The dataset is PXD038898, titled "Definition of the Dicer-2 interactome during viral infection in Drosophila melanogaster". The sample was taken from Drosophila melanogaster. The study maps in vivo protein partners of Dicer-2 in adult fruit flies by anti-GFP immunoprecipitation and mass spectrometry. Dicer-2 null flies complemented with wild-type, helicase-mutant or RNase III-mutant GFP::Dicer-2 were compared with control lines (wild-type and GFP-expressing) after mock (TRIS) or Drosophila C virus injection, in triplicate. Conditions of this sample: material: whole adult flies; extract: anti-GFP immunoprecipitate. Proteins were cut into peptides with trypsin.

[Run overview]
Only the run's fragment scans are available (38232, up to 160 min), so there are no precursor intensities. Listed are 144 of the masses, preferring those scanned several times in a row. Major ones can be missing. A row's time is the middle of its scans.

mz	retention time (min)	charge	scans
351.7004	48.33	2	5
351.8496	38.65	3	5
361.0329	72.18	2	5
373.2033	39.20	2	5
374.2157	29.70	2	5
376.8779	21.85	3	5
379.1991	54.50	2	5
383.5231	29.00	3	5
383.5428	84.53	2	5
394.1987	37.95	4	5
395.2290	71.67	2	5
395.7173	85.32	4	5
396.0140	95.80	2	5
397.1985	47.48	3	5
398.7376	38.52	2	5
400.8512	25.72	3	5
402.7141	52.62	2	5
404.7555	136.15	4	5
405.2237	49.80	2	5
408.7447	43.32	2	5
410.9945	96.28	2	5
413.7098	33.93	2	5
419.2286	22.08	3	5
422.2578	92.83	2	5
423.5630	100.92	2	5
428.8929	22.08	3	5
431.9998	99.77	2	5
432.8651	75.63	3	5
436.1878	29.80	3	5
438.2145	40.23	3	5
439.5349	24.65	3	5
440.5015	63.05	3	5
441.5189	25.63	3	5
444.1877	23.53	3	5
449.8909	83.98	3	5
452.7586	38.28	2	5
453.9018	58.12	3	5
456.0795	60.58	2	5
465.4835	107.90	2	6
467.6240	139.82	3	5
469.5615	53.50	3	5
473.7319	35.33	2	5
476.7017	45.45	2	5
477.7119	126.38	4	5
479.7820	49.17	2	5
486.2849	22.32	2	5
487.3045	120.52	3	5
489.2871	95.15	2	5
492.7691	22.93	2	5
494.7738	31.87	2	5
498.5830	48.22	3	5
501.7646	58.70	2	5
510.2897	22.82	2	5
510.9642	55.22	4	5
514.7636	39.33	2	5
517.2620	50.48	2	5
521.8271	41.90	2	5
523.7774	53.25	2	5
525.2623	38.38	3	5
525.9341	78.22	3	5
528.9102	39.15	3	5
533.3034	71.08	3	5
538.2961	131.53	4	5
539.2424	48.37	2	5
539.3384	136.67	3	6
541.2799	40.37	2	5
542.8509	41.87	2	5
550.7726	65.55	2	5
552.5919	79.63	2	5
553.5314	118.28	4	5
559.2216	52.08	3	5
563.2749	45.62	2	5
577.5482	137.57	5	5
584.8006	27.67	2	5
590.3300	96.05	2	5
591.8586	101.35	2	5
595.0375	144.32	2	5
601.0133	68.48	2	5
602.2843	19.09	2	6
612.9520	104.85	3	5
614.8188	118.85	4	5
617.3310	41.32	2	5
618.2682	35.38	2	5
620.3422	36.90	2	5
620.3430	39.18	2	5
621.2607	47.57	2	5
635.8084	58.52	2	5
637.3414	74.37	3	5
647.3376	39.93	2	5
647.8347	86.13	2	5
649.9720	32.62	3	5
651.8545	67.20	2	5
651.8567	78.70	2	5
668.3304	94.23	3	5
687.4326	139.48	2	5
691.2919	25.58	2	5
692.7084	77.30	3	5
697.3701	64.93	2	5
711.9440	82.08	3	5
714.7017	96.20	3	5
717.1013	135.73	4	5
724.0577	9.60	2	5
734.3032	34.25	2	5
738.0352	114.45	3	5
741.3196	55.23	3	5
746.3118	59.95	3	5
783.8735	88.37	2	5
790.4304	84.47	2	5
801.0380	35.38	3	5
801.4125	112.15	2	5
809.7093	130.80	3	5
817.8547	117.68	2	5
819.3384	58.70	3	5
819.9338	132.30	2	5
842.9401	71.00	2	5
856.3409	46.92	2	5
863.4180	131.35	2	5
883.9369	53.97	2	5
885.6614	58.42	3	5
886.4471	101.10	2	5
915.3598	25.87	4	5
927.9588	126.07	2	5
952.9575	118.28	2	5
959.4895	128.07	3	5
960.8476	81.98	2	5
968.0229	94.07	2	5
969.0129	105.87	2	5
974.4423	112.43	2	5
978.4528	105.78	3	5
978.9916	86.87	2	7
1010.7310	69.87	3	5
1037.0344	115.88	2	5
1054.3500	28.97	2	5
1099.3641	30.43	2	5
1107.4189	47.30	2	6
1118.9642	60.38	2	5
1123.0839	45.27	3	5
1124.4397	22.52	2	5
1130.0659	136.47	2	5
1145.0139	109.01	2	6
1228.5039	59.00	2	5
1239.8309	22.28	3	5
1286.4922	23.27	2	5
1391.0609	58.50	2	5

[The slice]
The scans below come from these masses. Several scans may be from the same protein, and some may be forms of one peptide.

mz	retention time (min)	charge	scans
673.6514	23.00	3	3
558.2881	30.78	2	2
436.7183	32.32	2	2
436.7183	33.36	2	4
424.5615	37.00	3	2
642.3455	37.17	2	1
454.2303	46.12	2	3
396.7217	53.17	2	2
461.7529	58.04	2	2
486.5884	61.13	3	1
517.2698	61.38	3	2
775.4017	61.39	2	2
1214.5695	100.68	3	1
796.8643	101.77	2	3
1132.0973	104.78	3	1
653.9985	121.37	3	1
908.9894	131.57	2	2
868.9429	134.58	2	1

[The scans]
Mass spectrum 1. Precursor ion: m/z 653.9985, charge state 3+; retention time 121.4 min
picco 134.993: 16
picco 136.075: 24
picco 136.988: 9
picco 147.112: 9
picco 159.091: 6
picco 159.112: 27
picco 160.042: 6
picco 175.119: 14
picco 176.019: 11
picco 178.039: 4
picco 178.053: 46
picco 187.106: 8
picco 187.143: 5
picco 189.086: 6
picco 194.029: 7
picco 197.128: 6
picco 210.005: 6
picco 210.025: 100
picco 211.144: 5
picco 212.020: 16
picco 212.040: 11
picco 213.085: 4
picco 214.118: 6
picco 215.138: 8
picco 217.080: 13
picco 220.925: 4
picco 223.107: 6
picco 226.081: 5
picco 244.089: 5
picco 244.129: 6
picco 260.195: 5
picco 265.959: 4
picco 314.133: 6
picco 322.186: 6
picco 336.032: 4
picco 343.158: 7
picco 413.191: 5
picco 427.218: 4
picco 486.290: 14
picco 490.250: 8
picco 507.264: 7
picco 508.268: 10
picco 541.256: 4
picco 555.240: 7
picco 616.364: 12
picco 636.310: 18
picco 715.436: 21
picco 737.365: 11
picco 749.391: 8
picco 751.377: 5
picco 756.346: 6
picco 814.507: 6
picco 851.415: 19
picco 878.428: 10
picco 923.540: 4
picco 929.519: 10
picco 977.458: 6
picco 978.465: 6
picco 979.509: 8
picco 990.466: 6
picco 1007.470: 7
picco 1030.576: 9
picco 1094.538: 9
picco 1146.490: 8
Fragment ions: y1+ +K at 147.112; y2+ +L at 260.195; y3++ +I at 187.143; y5+ +EN at 616.364; y6+ +V at 715.436; y7+ +V at 814.507; y8+ +D at 929.519; y9+ +T at 1030.576; b3+ +TPD at 314.133; b4+ +I at 427.218; b6+ +GG at 541.256; b8+ +TN at 756.346; b12+ at 1146.490
ID: TPDIGGTNSSTDVVENILK
P(correct): 0.99
Protein: Isocitrate dehydrogenase (NAD(+)) 3 non-catalytic subunit gamma, isoform A (Idh3g, Q8MT18)
Apparently also in the isolation window: ETENVQSYEEIENAFR/3 at m/z 653.30, with y1+ at 175.119; y2+ at 322.186; y4+ at 507.264; y5+ at 636.310; y6+ at 749.391; y7+ at 878.428; y8+ at 1007.470

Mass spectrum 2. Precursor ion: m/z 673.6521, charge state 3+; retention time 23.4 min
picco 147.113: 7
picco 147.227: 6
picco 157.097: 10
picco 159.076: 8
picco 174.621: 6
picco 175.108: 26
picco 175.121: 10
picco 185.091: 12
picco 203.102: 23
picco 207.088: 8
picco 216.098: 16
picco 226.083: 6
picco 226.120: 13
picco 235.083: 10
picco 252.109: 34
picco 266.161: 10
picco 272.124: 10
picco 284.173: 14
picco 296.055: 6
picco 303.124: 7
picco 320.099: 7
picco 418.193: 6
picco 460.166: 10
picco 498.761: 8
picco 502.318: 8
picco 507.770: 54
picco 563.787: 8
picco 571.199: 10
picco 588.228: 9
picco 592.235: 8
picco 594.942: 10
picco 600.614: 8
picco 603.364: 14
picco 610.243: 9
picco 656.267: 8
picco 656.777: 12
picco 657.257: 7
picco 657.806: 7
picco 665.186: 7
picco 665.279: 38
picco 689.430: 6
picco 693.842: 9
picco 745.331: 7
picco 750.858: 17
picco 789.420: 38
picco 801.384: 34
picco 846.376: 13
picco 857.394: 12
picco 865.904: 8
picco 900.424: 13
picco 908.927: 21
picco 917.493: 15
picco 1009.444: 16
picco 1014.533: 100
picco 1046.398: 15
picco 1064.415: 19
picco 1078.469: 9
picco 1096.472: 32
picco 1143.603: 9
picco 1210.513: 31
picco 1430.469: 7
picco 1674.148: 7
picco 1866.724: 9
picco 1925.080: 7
Fragment ions: y1+ +R at 175.121; y4+ +AQK at 502.318; y5+ +T at 603.364; y7+ +GE at 789.420; y8+ +Q at 917.493; y9+ +P at 1014.533; y9++ at 507.770; y13++ at 750.858; y14++ +T at 801.384; y16++ +SQ at 908.927; b2+ +TT at 203.102; b4+ +SQ at 418.193; y9-H2O++ at 498.761; y16-NH3++ at 900.424; b2-H2O+ at 185.091; b3-H2O+ at 272.124; a2+ at 175.108; SQ internal at 216.098; QP internal at 226.120; TDNE internal at 460.166
ID: TTSQTDNEQPQGETAQKR
P(correct): 0.99
Protein: LD30155p (lost, Q9VN21)
Apparently also in the isolation window: HNSYTC[Carbamidomethyl]EATHK/2 at m/z 674.29, with y1+ at 147.113; b2+ at 252.109; y2+ at 284.173; y6+ at 745.331; y7+ at 846.376; y8+ at 1009.444; b9+ at 1064.415; y9+ at 1096.472; y10+ at 1210.513

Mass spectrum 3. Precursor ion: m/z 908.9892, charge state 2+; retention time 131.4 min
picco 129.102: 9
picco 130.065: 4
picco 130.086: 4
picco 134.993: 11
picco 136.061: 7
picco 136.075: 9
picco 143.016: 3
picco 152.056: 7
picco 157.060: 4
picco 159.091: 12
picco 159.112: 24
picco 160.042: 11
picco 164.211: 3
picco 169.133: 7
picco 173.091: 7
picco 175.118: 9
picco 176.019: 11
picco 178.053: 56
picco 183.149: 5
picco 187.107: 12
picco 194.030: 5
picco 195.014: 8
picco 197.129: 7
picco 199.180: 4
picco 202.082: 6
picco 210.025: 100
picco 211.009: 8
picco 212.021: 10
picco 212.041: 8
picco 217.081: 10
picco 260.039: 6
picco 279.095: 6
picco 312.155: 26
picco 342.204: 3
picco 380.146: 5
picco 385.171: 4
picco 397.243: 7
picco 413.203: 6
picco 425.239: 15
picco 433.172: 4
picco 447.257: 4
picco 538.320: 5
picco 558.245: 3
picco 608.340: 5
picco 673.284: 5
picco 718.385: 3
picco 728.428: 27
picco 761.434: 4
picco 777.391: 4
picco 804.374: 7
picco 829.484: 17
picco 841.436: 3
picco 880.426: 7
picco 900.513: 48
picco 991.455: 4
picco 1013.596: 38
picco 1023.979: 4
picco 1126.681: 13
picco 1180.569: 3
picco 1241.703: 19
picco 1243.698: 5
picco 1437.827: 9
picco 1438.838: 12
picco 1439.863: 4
Fragment ions: y1+ +R at 175.118; y6+ at 728.428; y7+ +T at 829.484; y8+ +A at 900.513; y9+ +I at 1013.596; y10+ +I at 1126.681; y11+ +D at 1241.703; y13+ +PV at 1437.827; b2+ +YD at 279.095; b3+ +T at 380.146; b7+ at 804.374; y14-NH3++ at 761.434; b6-H2O+ at 673.284; PVD internal at 312.155; DII internal at 342.204; DTPV internal at 413.203; PVDI internal at 425.239; PVDII internal at 538.320; immonium Y at 136.075; y13+ iso1 at 1438.838
ID: YDTPVDIIATPTEIIR
P(correct): 0.99
Protein: LD30155p (lost, Q9VN21)

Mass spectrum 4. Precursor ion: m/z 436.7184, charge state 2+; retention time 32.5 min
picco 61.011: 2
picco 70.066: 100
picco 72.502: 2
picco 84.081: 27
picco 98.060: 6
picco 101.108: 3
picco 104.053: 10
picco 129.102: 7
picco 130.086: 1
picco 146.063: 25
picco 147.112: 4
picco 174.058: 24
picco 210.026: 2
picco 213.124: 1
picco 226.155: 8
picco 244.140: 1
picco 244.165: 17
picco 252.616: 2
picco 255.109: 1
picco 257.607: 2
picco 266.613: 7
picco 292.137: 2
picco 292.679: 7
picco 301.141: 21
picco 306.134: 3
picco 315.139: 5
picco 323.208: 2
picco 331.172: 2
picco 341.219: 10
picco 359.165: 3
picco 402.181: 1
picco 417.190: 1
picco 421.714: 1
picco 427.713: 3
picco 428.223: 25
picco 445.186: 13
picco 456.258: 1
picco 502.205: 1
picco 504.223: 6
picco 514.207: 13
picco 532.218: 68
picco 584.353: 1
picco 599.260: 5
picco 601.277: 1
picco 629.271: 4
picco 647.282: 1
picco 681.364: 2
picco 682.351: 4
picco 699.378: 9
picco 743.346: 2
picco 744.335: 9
Fragment ions: y1+ +K at 147.112; y2+ +P at 244.165; y3+ +P at 341.219; b4+ at 532.218; b5+ +P at 629.271; y1-H2O+ at 129.102; y1-NH3+ at 130.086; y2-H2O+ at 226.155; y3-H2O+ at 323.208; b4-H2O+ at 514.207; a4+ at 504.223; a5+ at 601.277; precursor-H2O++ at 427.713; immonium P at 70.066; immonium K-NH3 at 84.081; immonium K at 101.108; immonium M at 104.053
ID: QQM[Oxidation]QPPK
P(correct): 0.80
Protein: Uncharacterized protein, isoform D (CG11729, A0A0B4K642), if the peptide is right

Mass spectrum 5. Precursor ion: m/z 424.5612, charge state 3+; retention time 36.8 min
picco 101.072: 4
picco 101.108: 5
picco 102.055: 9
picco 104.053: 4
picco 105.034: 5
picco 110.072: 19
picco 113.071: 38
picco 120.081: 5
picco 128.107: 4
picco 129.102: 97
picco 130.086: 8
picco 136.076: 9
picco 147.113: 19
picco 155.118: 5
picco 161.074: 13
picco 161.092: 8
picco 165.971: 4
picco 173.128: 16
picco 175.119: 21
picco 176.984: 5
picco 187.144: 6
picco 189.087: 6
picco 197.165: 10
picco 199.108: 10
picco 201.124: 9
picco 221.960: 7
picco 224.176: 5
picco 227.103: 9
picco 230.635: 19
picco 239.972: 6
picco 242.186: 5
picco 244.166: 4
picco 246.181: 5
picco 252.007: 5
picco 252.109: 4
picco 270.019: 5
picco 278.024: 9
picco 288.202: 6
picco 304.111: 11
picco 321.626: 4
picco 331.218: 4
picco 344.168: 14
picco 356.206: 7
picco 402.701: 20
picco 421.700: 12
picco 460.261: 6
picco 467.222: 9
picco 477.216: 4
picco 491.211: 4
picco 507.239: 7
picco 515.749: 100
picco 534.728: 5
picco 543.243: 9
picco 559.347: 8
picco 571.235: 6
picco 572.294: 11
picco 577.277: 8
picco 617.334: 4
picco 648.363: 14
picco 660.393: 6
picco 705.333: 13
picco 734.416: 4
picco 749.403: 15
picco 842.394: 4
Fragment ions: y1+ +R at 175.119; y2+ +R at 331.218; y3+ +E at 460.261; y3++ at 230.635; y7++ at 402.701; y8++ +E at 467.222; y9++ +P at 515.749; y9+++ at 344.168; y10++ +L at 572.294; b2+ +KL at 242.186; y9-NH3++ at 507.239; b2-H2O+ at 224.176; a1+ at 101.108; PEAGTD internal at 571.235; immonium E at 102.055
ID: KLPEAGTDERR
P(correct): 0.99
Protein: LD30155p (lost, Q9VN21)

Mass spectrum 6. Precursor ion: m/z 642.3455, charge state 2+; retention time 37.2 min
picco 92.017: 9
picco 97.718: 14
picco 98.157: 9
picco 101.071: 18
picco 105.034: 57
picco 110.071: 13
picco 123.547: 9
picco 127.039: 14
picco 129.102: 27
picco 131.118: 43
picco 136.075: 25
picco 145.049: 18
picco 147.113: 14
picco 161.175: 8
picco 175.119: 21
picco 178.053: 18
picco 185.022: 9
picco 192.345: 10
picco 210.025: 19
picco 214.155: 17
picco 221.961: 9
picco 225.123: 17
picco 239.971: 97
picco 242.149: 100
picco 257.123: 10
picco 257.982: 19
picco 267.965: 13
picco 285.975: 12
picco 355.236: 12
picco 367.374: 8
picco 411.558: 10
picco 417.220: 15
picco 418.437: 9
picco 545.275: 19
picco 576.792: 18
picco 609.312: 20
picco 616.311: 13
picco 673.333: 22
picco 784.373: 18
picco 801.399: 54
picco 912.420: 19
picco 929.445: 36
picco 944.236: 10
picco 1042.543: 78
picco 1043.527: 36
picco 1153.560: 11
Fragment ions: y1+ +R at 175.119; y3+ +QN at 417.220; y4+ +Q at 545.275; y5+ +Q at 673.333; y6+ +Q at 801.399; y7+ +Q at 929.445; y8+ +L at 1042.543; b2+ +LQ at 242.149; b3+ +L at 355.236; y6-NH3+ at 784.373; y7-NH3+ at 912.420; y9-NH3+ at 1153.560; b2-NH3+ at 225.123; a2+ at 214.155; QQ internal at 257.123; immonium Q at 101.071
ID: LQLQQQQQNR
P(correct): 0.99
Protein: FERM, ARHGEF and pleckstrin domain-containing protein 1 (Cdep, Q2M1E6)

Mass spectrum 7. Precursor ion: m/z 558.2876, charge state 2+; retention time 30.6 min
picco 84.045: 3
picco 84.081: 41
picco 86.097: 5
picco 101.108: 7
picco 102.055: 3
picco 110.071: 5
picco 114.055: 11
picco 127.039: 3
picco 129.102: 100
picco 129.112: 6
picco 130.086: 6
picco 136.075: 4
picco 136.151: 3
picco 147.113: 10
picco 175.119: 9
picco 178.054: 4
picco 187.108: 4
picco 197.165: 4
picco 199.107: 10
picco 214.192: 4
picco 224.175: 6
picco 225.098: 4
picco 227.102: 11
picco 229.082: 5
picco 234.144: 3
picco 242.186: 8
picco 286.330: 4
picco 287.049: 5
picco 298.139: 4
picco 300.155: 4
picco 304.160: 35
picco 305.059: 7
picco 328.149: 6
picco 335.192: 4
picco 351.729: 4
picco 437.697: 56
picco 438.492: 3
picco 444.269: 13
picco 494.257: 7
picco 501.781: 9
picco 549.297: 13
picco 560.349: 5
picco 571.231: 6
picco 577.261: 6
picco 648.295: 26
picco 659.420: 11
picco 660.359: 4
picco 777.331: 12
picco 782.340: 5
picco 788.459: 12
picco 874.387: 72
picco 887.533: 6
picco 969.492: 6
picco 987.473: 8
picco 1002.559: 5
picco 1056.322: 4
Against scan 5, the neutral mass is about 156.10 Da lighter. Recurring here: that scan's b2+ and y1+. Shifted by that mass, divided by the ion's charge: that scan's y3+ to 304.160 (y2+ here), y9++ to 437.697 (y8++ here).
Fragment ions: y1+ +R at 175.119; y2+ +E at 304.160; y5+ +GTD at 577.261; y6+ +A at 648.295; y7+ +E at 777.331; y8+ +P at 874.387; y8++ at 437.697; y9+ +L at 987.473; b2+ +KL at 242.186; b2-H2O+ at 224.175; a1+ at 101.108; a2+ at 214.192; PEA internal at 298.139; PEAGTD internal at 571.231; immonium E-H2O at 84.045; immonium K-NH3 at 84.081; immonium L/I at 86.097; immonium E at 102.055; immonium R at 129.112
ID: KLPEAGTDER
P(correct): 0.99
Protein: LD30155p (lost, Q9VN21)

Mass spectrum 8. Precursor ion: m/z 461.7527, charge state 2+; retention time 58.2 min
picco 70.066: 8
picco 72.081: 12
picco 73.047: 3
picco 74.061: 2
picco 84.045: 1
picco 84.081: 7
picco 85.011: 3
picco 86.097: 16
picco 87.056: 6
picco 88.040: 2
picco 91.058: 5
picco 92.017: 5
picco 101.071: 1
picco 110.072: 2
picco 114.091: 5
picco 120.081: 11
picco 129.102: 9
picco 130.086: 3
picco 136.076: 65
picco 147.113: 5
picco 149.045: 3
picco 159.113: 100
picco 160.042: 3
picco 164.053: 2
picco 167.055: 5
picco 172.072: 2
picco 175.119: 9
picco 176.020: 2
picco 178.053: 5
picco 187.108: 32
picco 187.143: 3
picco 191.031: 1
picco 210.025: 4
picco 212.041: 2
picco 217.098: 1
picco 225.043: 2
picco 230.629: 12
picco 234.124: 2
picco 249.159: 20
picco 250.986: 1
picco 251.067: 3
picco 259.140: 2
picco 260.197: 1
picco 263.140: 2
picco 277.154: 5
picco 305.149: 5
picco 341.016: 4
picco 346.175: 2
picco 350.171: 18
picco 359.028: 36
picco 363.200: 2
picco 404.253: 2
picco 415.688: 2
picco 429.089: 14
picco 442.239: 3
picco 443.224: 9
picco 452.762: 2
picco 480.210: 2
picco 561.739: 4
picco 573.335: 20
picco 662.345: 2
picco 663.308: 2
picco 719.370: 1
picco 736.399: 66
Fragment ions: y1+ +R at 175.119; y3+ +ST at 363.200; y4++ +P at 230.629; y5+ +L at 573.335; y6+ +Y at 736.399; b2+ +SV at 187.108; b3+ +Y at 350.171; y2-NH3+ at 259.140; y3-NH3+ at 346.175; y4-H2O+ at 442.239; y4-NH3+ at 443.224; y6-NH3+ at 719.370; a2+ at 159.113; YL-CO internal at 249.159; VY internal at 263.140; YL internal at 277.154; immonium P at 70.066; immonium V at 72.081; immonium T at 74.061; immonium L/I at 86.097; immonium Y at 136.076
ID: SVYLPSTR
P(correct): 0.99
Protein: LD30155p (lost, Q9VN21)

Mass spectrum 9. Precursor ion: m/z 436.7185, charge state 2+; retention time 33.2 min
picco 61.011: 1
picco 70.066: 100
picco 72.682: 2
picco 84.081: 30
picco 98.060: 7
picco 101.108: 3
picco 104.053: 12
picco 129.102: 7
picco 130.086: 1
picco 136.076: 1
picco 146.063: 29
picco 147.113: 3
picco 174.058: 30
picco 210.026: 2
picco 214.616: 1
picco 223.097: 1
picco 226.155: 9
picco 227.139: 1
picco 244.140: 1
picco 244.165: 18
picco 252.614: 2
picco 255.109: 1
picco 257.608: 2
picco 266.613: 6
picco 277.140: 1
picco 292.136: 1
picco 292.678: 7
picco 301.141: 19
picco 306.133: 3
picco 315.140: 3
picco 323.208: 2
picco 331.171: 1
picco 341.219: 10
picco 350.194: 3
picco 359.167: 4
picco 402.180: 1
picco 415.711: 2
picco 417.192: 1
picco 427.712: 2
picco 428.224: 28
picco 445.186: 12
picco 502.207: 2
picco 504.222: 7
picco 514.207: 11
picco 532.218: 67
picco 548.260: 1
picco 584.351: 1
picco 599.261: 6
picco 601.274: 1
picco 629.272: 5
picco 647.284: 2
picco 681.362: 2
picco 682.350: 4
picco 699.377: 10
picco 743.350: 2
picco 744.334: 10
Fragment ions: y1+ +K at 147.113; y2+ +P at 244.165; y3+ +P at 341.219; b4+ at 532.218; b5+ +P at 629.272; y1-H2O+ at 129.102; y1-NH3+ at 130.086; y2-H2O+ at 226.155; y2-NH3+ at 227.139; y3-H2O+ at 323.208; b4-H2O+ at 514.207; a4+ at 504.222; a5+ at 601.274; precursor-H2O++ at 427.712; immonium P at 70.066; immonium K-NH3 at 84.081; immonium K at 101.108; immonium M at 104.053
ID: QQM[Oxidation]QPPK
P(correct): 0.80
Protein: Uncharacterized protein, isoform D (CG11729, A0A0B4K642), if the peptide is right

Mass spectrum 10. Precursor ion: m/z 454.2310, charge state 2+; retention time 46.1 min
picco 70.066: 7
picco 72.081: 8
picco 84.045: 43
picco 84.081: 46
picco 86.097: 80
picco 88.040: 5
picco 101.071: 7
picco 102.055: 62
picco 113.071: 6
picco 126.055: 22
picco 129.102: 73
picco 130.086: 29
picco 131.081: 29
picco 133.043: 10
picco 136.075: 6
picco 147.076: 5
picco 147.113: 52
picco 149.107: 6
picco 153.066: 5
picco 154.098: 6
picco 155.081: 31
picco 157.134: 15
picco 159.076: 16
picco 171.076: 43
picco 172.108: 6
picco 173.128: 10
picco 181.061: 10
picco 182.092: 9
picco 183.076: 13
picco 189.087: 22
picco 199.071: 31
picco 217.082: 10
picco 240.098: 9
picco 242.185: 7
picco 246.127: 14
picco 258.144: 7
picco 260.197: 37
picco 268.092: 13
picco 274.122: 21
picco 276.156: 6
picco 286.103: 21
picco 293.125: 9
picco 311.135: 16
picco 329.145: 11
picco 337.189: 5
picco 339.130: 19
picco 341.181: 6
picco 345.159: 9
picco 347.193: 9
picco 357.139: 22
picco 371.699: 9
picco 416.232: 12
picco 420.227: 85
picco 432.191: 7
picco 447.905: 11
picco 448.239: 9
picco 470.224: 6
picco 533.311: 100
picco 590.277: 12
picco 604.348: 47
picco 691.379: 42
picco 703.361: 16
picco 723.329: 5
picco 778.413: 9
Fragment ions: y1+ +K at 147.113; y2+ +L at 260.197; y3+ +C[Carbamidomethyl] at 420.227; y4+ +L at 533.311; y5+ +A at 604.348; y6+ +S at 691.379; y7+ +S at 778.413; b2+ +ES at 217.082; y1-H2O+ at 129.102; y1-NH3+ at 130.086; y2-H2O+ at 242.185; y6-H2O++ at 337.189; b2-H2O+ at 199.071; b3-H2O+ at 286.103; b4-H2O+ at 357.139; b5-H2O+ at 470.224; a1+ at 102.055; a2+ at 189.087; SA-CO internal at 131.081; SA internal at 159.076; LC[Carbamidomethyl]-CO internal at 246.127; LC[Carbamidomethyl] internal at 274.122; ALC[Carbamidomethyl] internal at 345.159; SALC[Carbamidomethyl] internal at 432.191; immonium E-H2O at 84.045; immonium K-NH3 at 84.081; immonium L/I at 86.097; immonium C(cam) at 133.043
ID: ESSALC[Carbamidomethyl]LK
P(correct): 0.99
Protein: LD30155p (lost, Q9VN21)

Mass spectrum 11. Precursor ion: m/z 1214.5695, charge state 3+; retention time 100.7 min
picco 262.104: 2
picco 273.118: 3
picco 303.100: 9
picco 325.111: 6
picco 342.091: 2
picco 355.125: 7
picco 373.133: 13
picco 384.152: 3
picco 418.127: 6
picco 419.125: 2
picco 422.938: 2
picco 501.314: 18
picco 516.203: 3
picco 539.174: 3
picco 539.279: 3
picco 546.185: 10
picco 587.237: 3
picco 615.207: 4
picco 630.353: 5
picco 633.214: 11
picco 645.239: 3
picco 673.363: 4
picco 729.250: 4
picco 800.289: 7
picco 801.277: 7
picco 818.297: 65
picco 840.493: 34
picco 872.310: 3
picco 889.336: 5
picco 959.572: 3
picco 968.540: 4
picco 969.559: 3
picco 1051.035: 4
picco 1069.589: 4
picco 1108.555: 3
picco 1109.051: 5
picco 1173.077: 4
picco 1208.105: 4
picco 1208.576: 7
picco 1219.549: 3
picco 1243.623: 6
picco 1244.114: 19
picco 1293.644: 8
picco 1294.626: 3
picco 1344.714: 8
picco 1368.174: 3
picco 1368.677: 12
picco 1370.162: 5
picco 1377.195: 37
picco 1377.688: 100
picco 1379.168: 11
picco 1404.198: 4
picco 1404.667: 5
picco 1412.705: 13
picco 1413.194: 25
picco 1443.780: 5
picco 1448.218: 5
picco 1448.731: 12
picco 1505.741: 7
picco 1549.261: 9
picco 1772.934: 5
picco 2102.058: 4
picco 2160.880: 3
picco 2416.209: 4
Fragment ions: y4+ at 501.314; y5+ +E at 630.353; y7+ +PI at 840.493; y8+ +Q at 968.540; y9+ +T at 1069.589; y12+ +SST at 1344.714; y13+ +V at 1443.780; y20++ at 1051.035; y23++ +AEN at 1208.105; y24++ +A at 1243.623; y27++ +PAV at 1377.195; y28++ +A at 1412.705; y29++ +A at 1448.218; b2+ +[Acetyl]-ME at 303.100; b3+ +D at 418.127; b4+ +Q at 546.185; b5+ +S at 633.214; b7+ +NA at 818.297; b8+ +A at 889.336; y27-H2O++ at 1368.174; y27-NH3++ at 1368.677; y28-NH3++ at 1404.198; b5-H2O+ at 615.207; b6-H2O+ at 729.250; b7-H2O+ at 800.289; b7-NH3+ at 801.277; b8-NH3+ at 872.310; precursor-H2O+++ at 1208.576; SNA internal at 273.118; EDQ-H2O internal at 355.125; EDQ internal at 373.133; PAVAAE internal at 539.279; y27++ iso1 at 1377.688; y29++ iso1 at 1448.731
ID: [Acetyl]-MEDQSNAAPAVAAENGGNTAQEVSSTTQPIEPTKR
P(correct): 0.99
Protein: LD30155p (lost, Q9VN21)

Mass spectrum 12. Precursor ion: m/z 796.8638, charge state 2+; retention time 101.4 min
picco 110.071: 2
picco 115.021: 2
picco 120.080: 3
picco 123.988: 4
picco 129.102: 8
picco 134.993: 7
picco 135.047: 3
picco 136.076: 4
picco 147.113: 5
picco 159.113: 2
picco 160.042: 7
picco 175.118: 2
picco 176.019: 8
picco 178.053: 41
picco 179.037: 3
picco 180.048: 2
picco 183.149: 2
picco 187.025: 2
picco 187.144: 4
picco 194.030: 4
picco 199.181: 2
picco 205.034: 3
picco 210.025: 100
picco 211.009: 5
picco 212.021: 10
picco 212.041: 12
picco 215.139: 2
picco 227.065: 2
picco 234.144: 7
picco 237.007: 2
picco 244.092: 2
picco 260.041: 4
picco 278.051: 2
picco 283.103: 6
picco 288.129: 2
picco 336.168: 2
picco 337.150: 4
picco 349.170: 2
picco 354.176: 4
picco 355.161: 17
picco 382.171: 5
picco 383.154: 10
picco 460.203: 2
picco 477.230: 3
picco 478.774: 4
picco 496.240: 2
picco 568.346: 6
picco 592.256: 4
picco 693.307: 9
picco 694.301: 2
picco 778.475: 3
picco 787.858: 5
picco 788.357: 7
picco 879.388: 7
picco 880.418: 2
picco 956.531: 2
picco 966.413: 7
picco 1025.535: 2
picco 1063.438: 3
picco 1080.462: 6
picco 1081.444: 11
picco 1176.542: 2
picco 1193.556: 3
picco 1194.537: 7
Fragment ions: no ion series assigned
ID: no confident match

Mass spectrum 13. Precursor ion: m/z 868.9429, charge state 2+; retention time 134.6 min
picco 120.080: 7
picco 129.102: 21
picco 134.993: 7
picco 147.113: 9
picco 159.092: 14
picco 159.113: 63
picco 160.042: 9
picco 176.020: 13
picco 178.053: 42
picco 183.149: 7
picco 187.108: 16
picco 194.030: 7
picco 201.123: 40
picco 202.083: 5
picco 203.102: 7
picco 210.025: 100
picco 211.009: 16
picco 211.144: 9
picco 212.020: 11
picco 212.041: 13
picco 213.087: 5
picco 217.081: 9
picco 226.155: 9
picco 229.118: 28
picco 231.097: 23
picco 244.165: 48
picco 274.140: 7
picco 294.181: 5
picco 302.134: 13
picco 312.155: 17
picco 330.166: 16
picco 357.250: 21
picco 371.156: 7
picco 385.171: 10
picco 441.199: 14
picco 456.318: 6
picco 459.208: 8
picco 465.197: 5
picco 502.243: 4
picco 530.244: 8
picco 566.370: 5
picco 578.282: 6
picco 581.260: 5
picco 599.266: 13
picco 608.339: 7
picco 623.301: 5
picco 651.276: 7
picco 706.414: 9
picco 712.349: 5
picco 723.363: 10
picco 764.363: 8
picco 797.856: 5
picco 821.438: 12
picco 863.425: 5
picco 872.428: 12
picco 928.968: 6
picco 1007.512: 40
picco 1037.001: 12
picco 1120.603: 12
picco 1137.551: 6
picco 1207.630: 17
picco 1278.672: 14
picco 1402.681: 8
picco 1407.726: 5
Fragment ions: y1+ +K at 147.113; y2+ +P at 244.165; y3+ +L at 357.250; y4+ +V at 456.318; y6+ +SY at 706.414; y7+ +D at 821.438; y8+ +W at 1007.512; y9+ +I at 1120.603; y10+ +S at 1207.630; y11+ +A at 1278.672; y12+ +E at 1407.726; b2+ +DI at 229.118; b3+ +T at 330.166; b4+ +E at 459.208; b5+ +A at 530.244; y1-H2O+ at 129.102; y2-H2O+ at 226.155; b3-H2O+ at 312.155; b4-H2O+ at 441.199; b6-H2O+ at 599.266; b7-H2O+ at 712.349; a2+ at 201.123; TEA internal at 302.134; DSYV internal at 465.197; immonium W at 159.092
ID: DITEASIWDSYVLPK
P(correct): 0.99
Protein: Small ribosomal subunit protein eS26 (RpS26, P13008)

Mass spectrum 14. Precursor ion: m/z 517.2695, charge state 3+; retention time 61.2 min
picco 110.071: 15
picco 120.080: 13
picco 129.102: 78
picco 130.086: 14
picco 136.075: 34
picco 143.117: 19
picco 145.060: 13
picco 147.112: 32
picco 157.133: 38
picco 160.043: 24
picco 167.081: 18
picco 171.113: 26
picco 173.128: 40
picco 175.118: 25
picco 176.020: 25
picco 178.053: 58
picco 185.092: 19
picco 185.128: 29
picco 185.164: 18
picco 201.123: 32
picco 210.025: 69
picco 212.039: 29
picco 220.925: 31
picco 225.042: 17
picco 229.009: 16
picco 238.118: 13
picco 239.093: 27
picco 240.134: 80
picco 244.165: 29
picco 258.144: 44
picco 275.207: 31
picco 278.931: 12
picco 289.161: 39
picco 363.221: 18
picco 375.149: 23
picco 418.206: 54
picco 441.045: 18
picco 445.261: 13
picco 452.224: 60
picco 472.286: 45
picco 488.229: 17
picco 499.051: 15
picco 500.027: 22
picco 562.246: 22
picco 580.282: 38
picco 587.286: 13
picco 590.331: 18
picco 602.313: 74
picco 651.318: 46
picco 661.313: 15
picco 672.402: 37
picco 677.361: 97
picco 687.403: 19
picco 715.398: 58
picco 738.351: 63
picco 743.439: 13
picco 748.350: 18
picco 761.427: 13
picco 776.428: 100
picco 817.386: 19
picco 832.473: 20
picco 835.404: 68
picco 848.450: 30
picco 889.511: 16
Fragment ions: y1+ +R at 175.118; y3+ +GG at 289.161; y4+ +Y at 452.224; y5+ +Q at 580.282; y6+ +A at 651.318; y7+ +S at 738.351; y8+ +P at 835.404; y8++ at 418.206; b6+ at 602.313; b7+ +I at 715.398; y8-H2O+ at 817.386; a7+ at 687.403; VTG-H2O internal at 240.134; VTG internal at 258.144; TGTD internal at 375.149; immonium Y at 136.075
ID: KVTGTDIPSAQYGGR
P(correct): 0.99
Protein: Isocitrate dehydrogenase (NAD(+)) 3 non-catalytic subunit gamma, isoform A (Idh3g, Q8MT18)

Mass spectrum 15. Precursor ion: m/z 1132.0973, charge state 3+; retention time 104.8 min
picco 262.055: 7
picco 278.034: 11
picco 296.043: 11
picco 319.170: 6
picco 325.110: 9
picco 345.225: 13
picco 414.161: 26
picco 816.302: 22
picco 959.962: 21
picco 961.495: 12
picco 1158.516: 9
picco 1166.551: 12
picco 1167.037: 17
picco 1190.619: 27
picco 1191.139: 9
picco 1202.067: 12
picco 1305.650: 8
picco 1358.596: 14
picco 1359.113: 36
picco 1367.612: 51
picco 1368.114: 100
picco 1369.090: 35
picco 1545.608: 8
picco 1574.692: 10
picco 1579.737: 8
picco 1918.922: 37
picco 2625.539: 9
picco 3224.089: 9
Fragment ions: no ion series assigned
ID: no reliable match

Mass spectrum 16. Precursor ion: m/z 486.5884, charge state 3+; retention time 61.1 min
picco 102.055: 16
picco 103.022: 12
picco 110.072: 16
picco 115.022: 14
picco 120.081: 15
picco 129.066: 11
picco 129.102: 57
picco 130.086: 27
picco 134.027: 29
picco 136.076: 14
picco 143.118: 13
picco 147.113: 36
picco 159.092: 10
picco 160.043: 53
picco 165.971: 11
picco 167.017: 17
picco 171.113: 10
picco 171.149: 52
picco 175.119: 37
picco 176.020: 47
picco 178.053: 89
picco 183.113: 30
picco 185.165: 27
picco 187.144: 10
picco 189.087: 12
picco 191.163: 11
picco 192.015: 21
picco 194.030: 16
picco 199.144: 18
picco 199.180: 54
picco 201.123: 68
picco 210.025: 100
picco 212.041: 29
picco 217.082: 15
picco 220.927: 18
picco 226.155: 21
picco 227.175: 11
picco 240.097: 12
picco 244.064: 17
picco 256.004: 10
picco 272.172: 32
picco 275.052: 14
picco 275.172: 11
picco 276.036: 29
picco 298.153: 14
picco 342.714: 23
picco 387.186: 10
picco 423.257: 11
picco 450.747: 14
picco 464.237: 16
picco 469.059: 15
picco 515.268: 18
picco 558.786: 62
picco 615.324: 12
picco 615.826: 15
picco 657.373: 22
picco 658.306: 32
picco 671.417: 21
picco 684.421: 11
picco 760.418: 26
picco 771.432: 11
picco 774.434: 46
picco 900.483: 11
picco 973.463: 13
Fragment ions: y1+ +R at 175.119; y2+ +P at 272.172; y6+ at 671.417; y8+ +ND at 900.483; y8++ at 450.747; y9++ +E at 515.268; y10++ +S at 558.786; y11++ +I at 615.324; a1+ at 102.055; a2+ at 201.123; y11++ iso1 at 615.826
ID: EVISENDGTKIPR
P(correct): 0.90
Protein: Seminal fluid protein 78E, isoform B (Sfp78E, M9PG65)

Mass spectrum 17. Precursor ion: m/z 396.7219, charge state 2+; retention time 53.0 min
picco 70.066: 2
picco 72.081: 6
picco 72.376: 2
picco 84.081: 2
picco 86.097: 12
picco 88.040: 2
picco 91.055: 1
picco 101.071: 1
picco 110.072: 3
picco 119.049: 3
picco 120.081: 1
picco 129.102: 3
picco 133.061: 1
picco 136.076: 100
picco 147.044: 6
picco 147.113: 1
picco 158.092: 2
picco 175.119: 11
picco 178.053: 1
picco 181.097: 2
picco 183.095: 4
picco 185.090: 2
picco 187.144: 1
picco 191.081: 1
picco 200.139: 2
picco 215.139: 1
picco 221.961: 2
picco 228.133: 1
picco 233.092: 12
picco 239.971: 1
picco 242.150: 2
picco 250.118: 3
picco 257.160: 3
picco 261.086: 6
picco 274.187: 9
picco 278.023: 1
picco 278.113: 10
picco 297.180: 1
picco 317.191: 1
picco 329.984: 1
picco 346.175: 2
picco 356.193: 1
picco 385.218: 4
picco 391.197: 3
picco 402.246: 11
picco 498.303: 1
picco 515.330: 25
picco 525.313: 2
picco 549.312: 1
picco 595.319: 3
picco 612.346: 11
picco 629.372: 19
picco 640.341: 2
Fragment ions: no ion series assigned
ID: no reliable match

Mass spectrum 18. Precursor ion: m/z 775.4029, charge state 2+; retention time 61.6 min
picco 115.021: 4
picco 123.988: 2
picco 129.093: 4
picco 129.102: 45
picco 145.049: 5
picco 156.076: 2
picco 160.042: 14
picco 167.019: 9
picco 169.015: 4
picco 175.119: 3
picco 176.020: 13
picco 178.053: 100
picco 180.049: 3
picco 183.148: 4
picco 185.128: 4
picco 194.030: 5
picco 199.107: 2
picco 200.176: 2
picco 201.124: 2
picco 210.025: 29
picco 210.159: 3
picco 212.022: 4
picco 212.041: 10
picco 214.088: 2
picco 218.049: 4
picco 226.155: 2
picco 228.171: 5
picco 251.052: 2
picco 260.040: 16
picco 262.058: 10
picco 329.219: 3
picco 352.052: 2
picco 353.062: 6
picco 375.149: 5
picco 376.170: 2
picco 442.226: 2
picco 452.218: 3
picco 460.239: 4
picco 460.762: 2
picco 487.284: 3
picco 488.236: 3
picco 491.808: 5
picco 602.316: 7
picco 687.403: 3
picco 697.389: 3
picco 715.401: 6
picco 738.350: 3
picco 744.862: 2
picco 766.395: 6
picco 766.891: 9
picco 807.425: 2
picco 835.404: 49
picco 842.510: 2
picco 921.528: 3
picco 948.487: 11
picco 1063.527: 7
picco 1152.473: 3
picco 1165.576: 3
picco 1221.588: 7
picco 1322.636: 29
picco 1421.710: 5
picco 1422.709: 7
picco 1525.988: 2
Same neutral mass as scan 14, at another charge and at about the same time. Shared peaks include scan 14's b6+, b7+, y1+, y4+, y7+ and y8+.
Fragment ions: y1+ +R at 175.119; y4+ +YGG at 452.218; y7+ +SAQ at 738.350; y8+ +P at 835.404; y9+ +I at 948.487; y10+ +D at 1063.527; y12+ +GT at 1221.588; y13+ +T at 1322.636; y14+ +V at 1421.710; b2+ +KV at 228.171; b3+ +T at 329.219; b5+ +GT at 487.284; b6+ +D at 602.316; b7+ +I at 715.401; b2-H2O+ at 210.159; b7-H2O+ at 697.389; a2+ at 200.176; a7+ at 687.403; precursor-H2O++ at 766.395; precursor-NH3++ at 766.891; TGTD internal at 375.149; y14+ iso1 at 1422.709
ID: KVTGTDIPSAQYGGR
P(correct): 0.99
Protein: Isocitrate dehydrogenase (NAD(+)) 3 non-catalytic subunit gamma, isoform A (Idh3g, Q8MT18)

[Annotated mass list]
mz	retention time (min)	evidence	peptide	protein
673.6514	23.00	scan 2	TTSQTDNEQPQGETAQKR	lost
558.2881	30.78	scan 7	KLPEAGTDER	lost
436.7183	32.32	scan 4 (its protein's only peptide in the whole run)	QQM[Oxidation]QPPK (uncertain)	Uncharacterized protein, isoform D (A0A0B4K642), if the peptide is right (rests on one peptide)
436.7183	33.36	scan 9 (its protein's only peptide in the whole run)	QQM[Oxidation]QPPK (uncertain)	Uncharacterized protein, isoform D (A0A0B4K642), if the peptide is right (rests on one peptide)
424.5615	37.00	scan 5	KLPEAGTDERR	lost
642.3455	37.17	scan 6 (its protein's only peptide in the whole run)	LQLQQQQQNR	Cdep (rests on one peptide)
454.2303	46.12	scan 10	ESSALC[Carbamidomethyl]LK	lost
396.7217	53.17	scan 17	not assigned	-
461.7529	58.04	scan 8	SVYLPSTR	lost
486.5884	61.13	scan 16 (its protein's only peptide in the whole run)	EVISENDGTKIPR	Sfp78E (rests on one peptide)
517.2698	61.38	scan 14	KVTGTDIPSAQYGGR	Idh3g
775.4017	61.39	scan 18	KVTGTDIPSAQYGGR	Idh3g
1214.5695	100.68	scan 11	[Acetyl]-MEDQSNAAPAVAAENGGNTAQEVSSTTQPIEPTKR	lost
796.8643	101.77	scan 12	not assigned	-
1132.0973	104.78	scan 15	not assigned	-
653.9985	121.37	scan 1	TPDIGGTNSSTDVVENILK	Idh3g
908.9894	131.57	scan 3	YDTPVDIIATPTEIIR	lost
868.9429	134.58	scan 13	DITEASIWDSYVLPK	RpS26

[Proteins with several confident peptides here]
- Scans 1, 14 and 18: 2 peptides of Isocitrate dehydrogenase (NAD(+)) 3 non-catalytic subunit gamma, isoform A (Idh3g, Q8MT18). These scans cover residues 43-57 and 366-384 of its 402 residues.
- Scans 2, 3, 5, 7, 8, 10 and 11: 7 peptides of LD30155p (lost, Q9VN21). These scans cover residues 1-35, 107-122, 222-237, 312-329 and 364-374 of its 545 residues.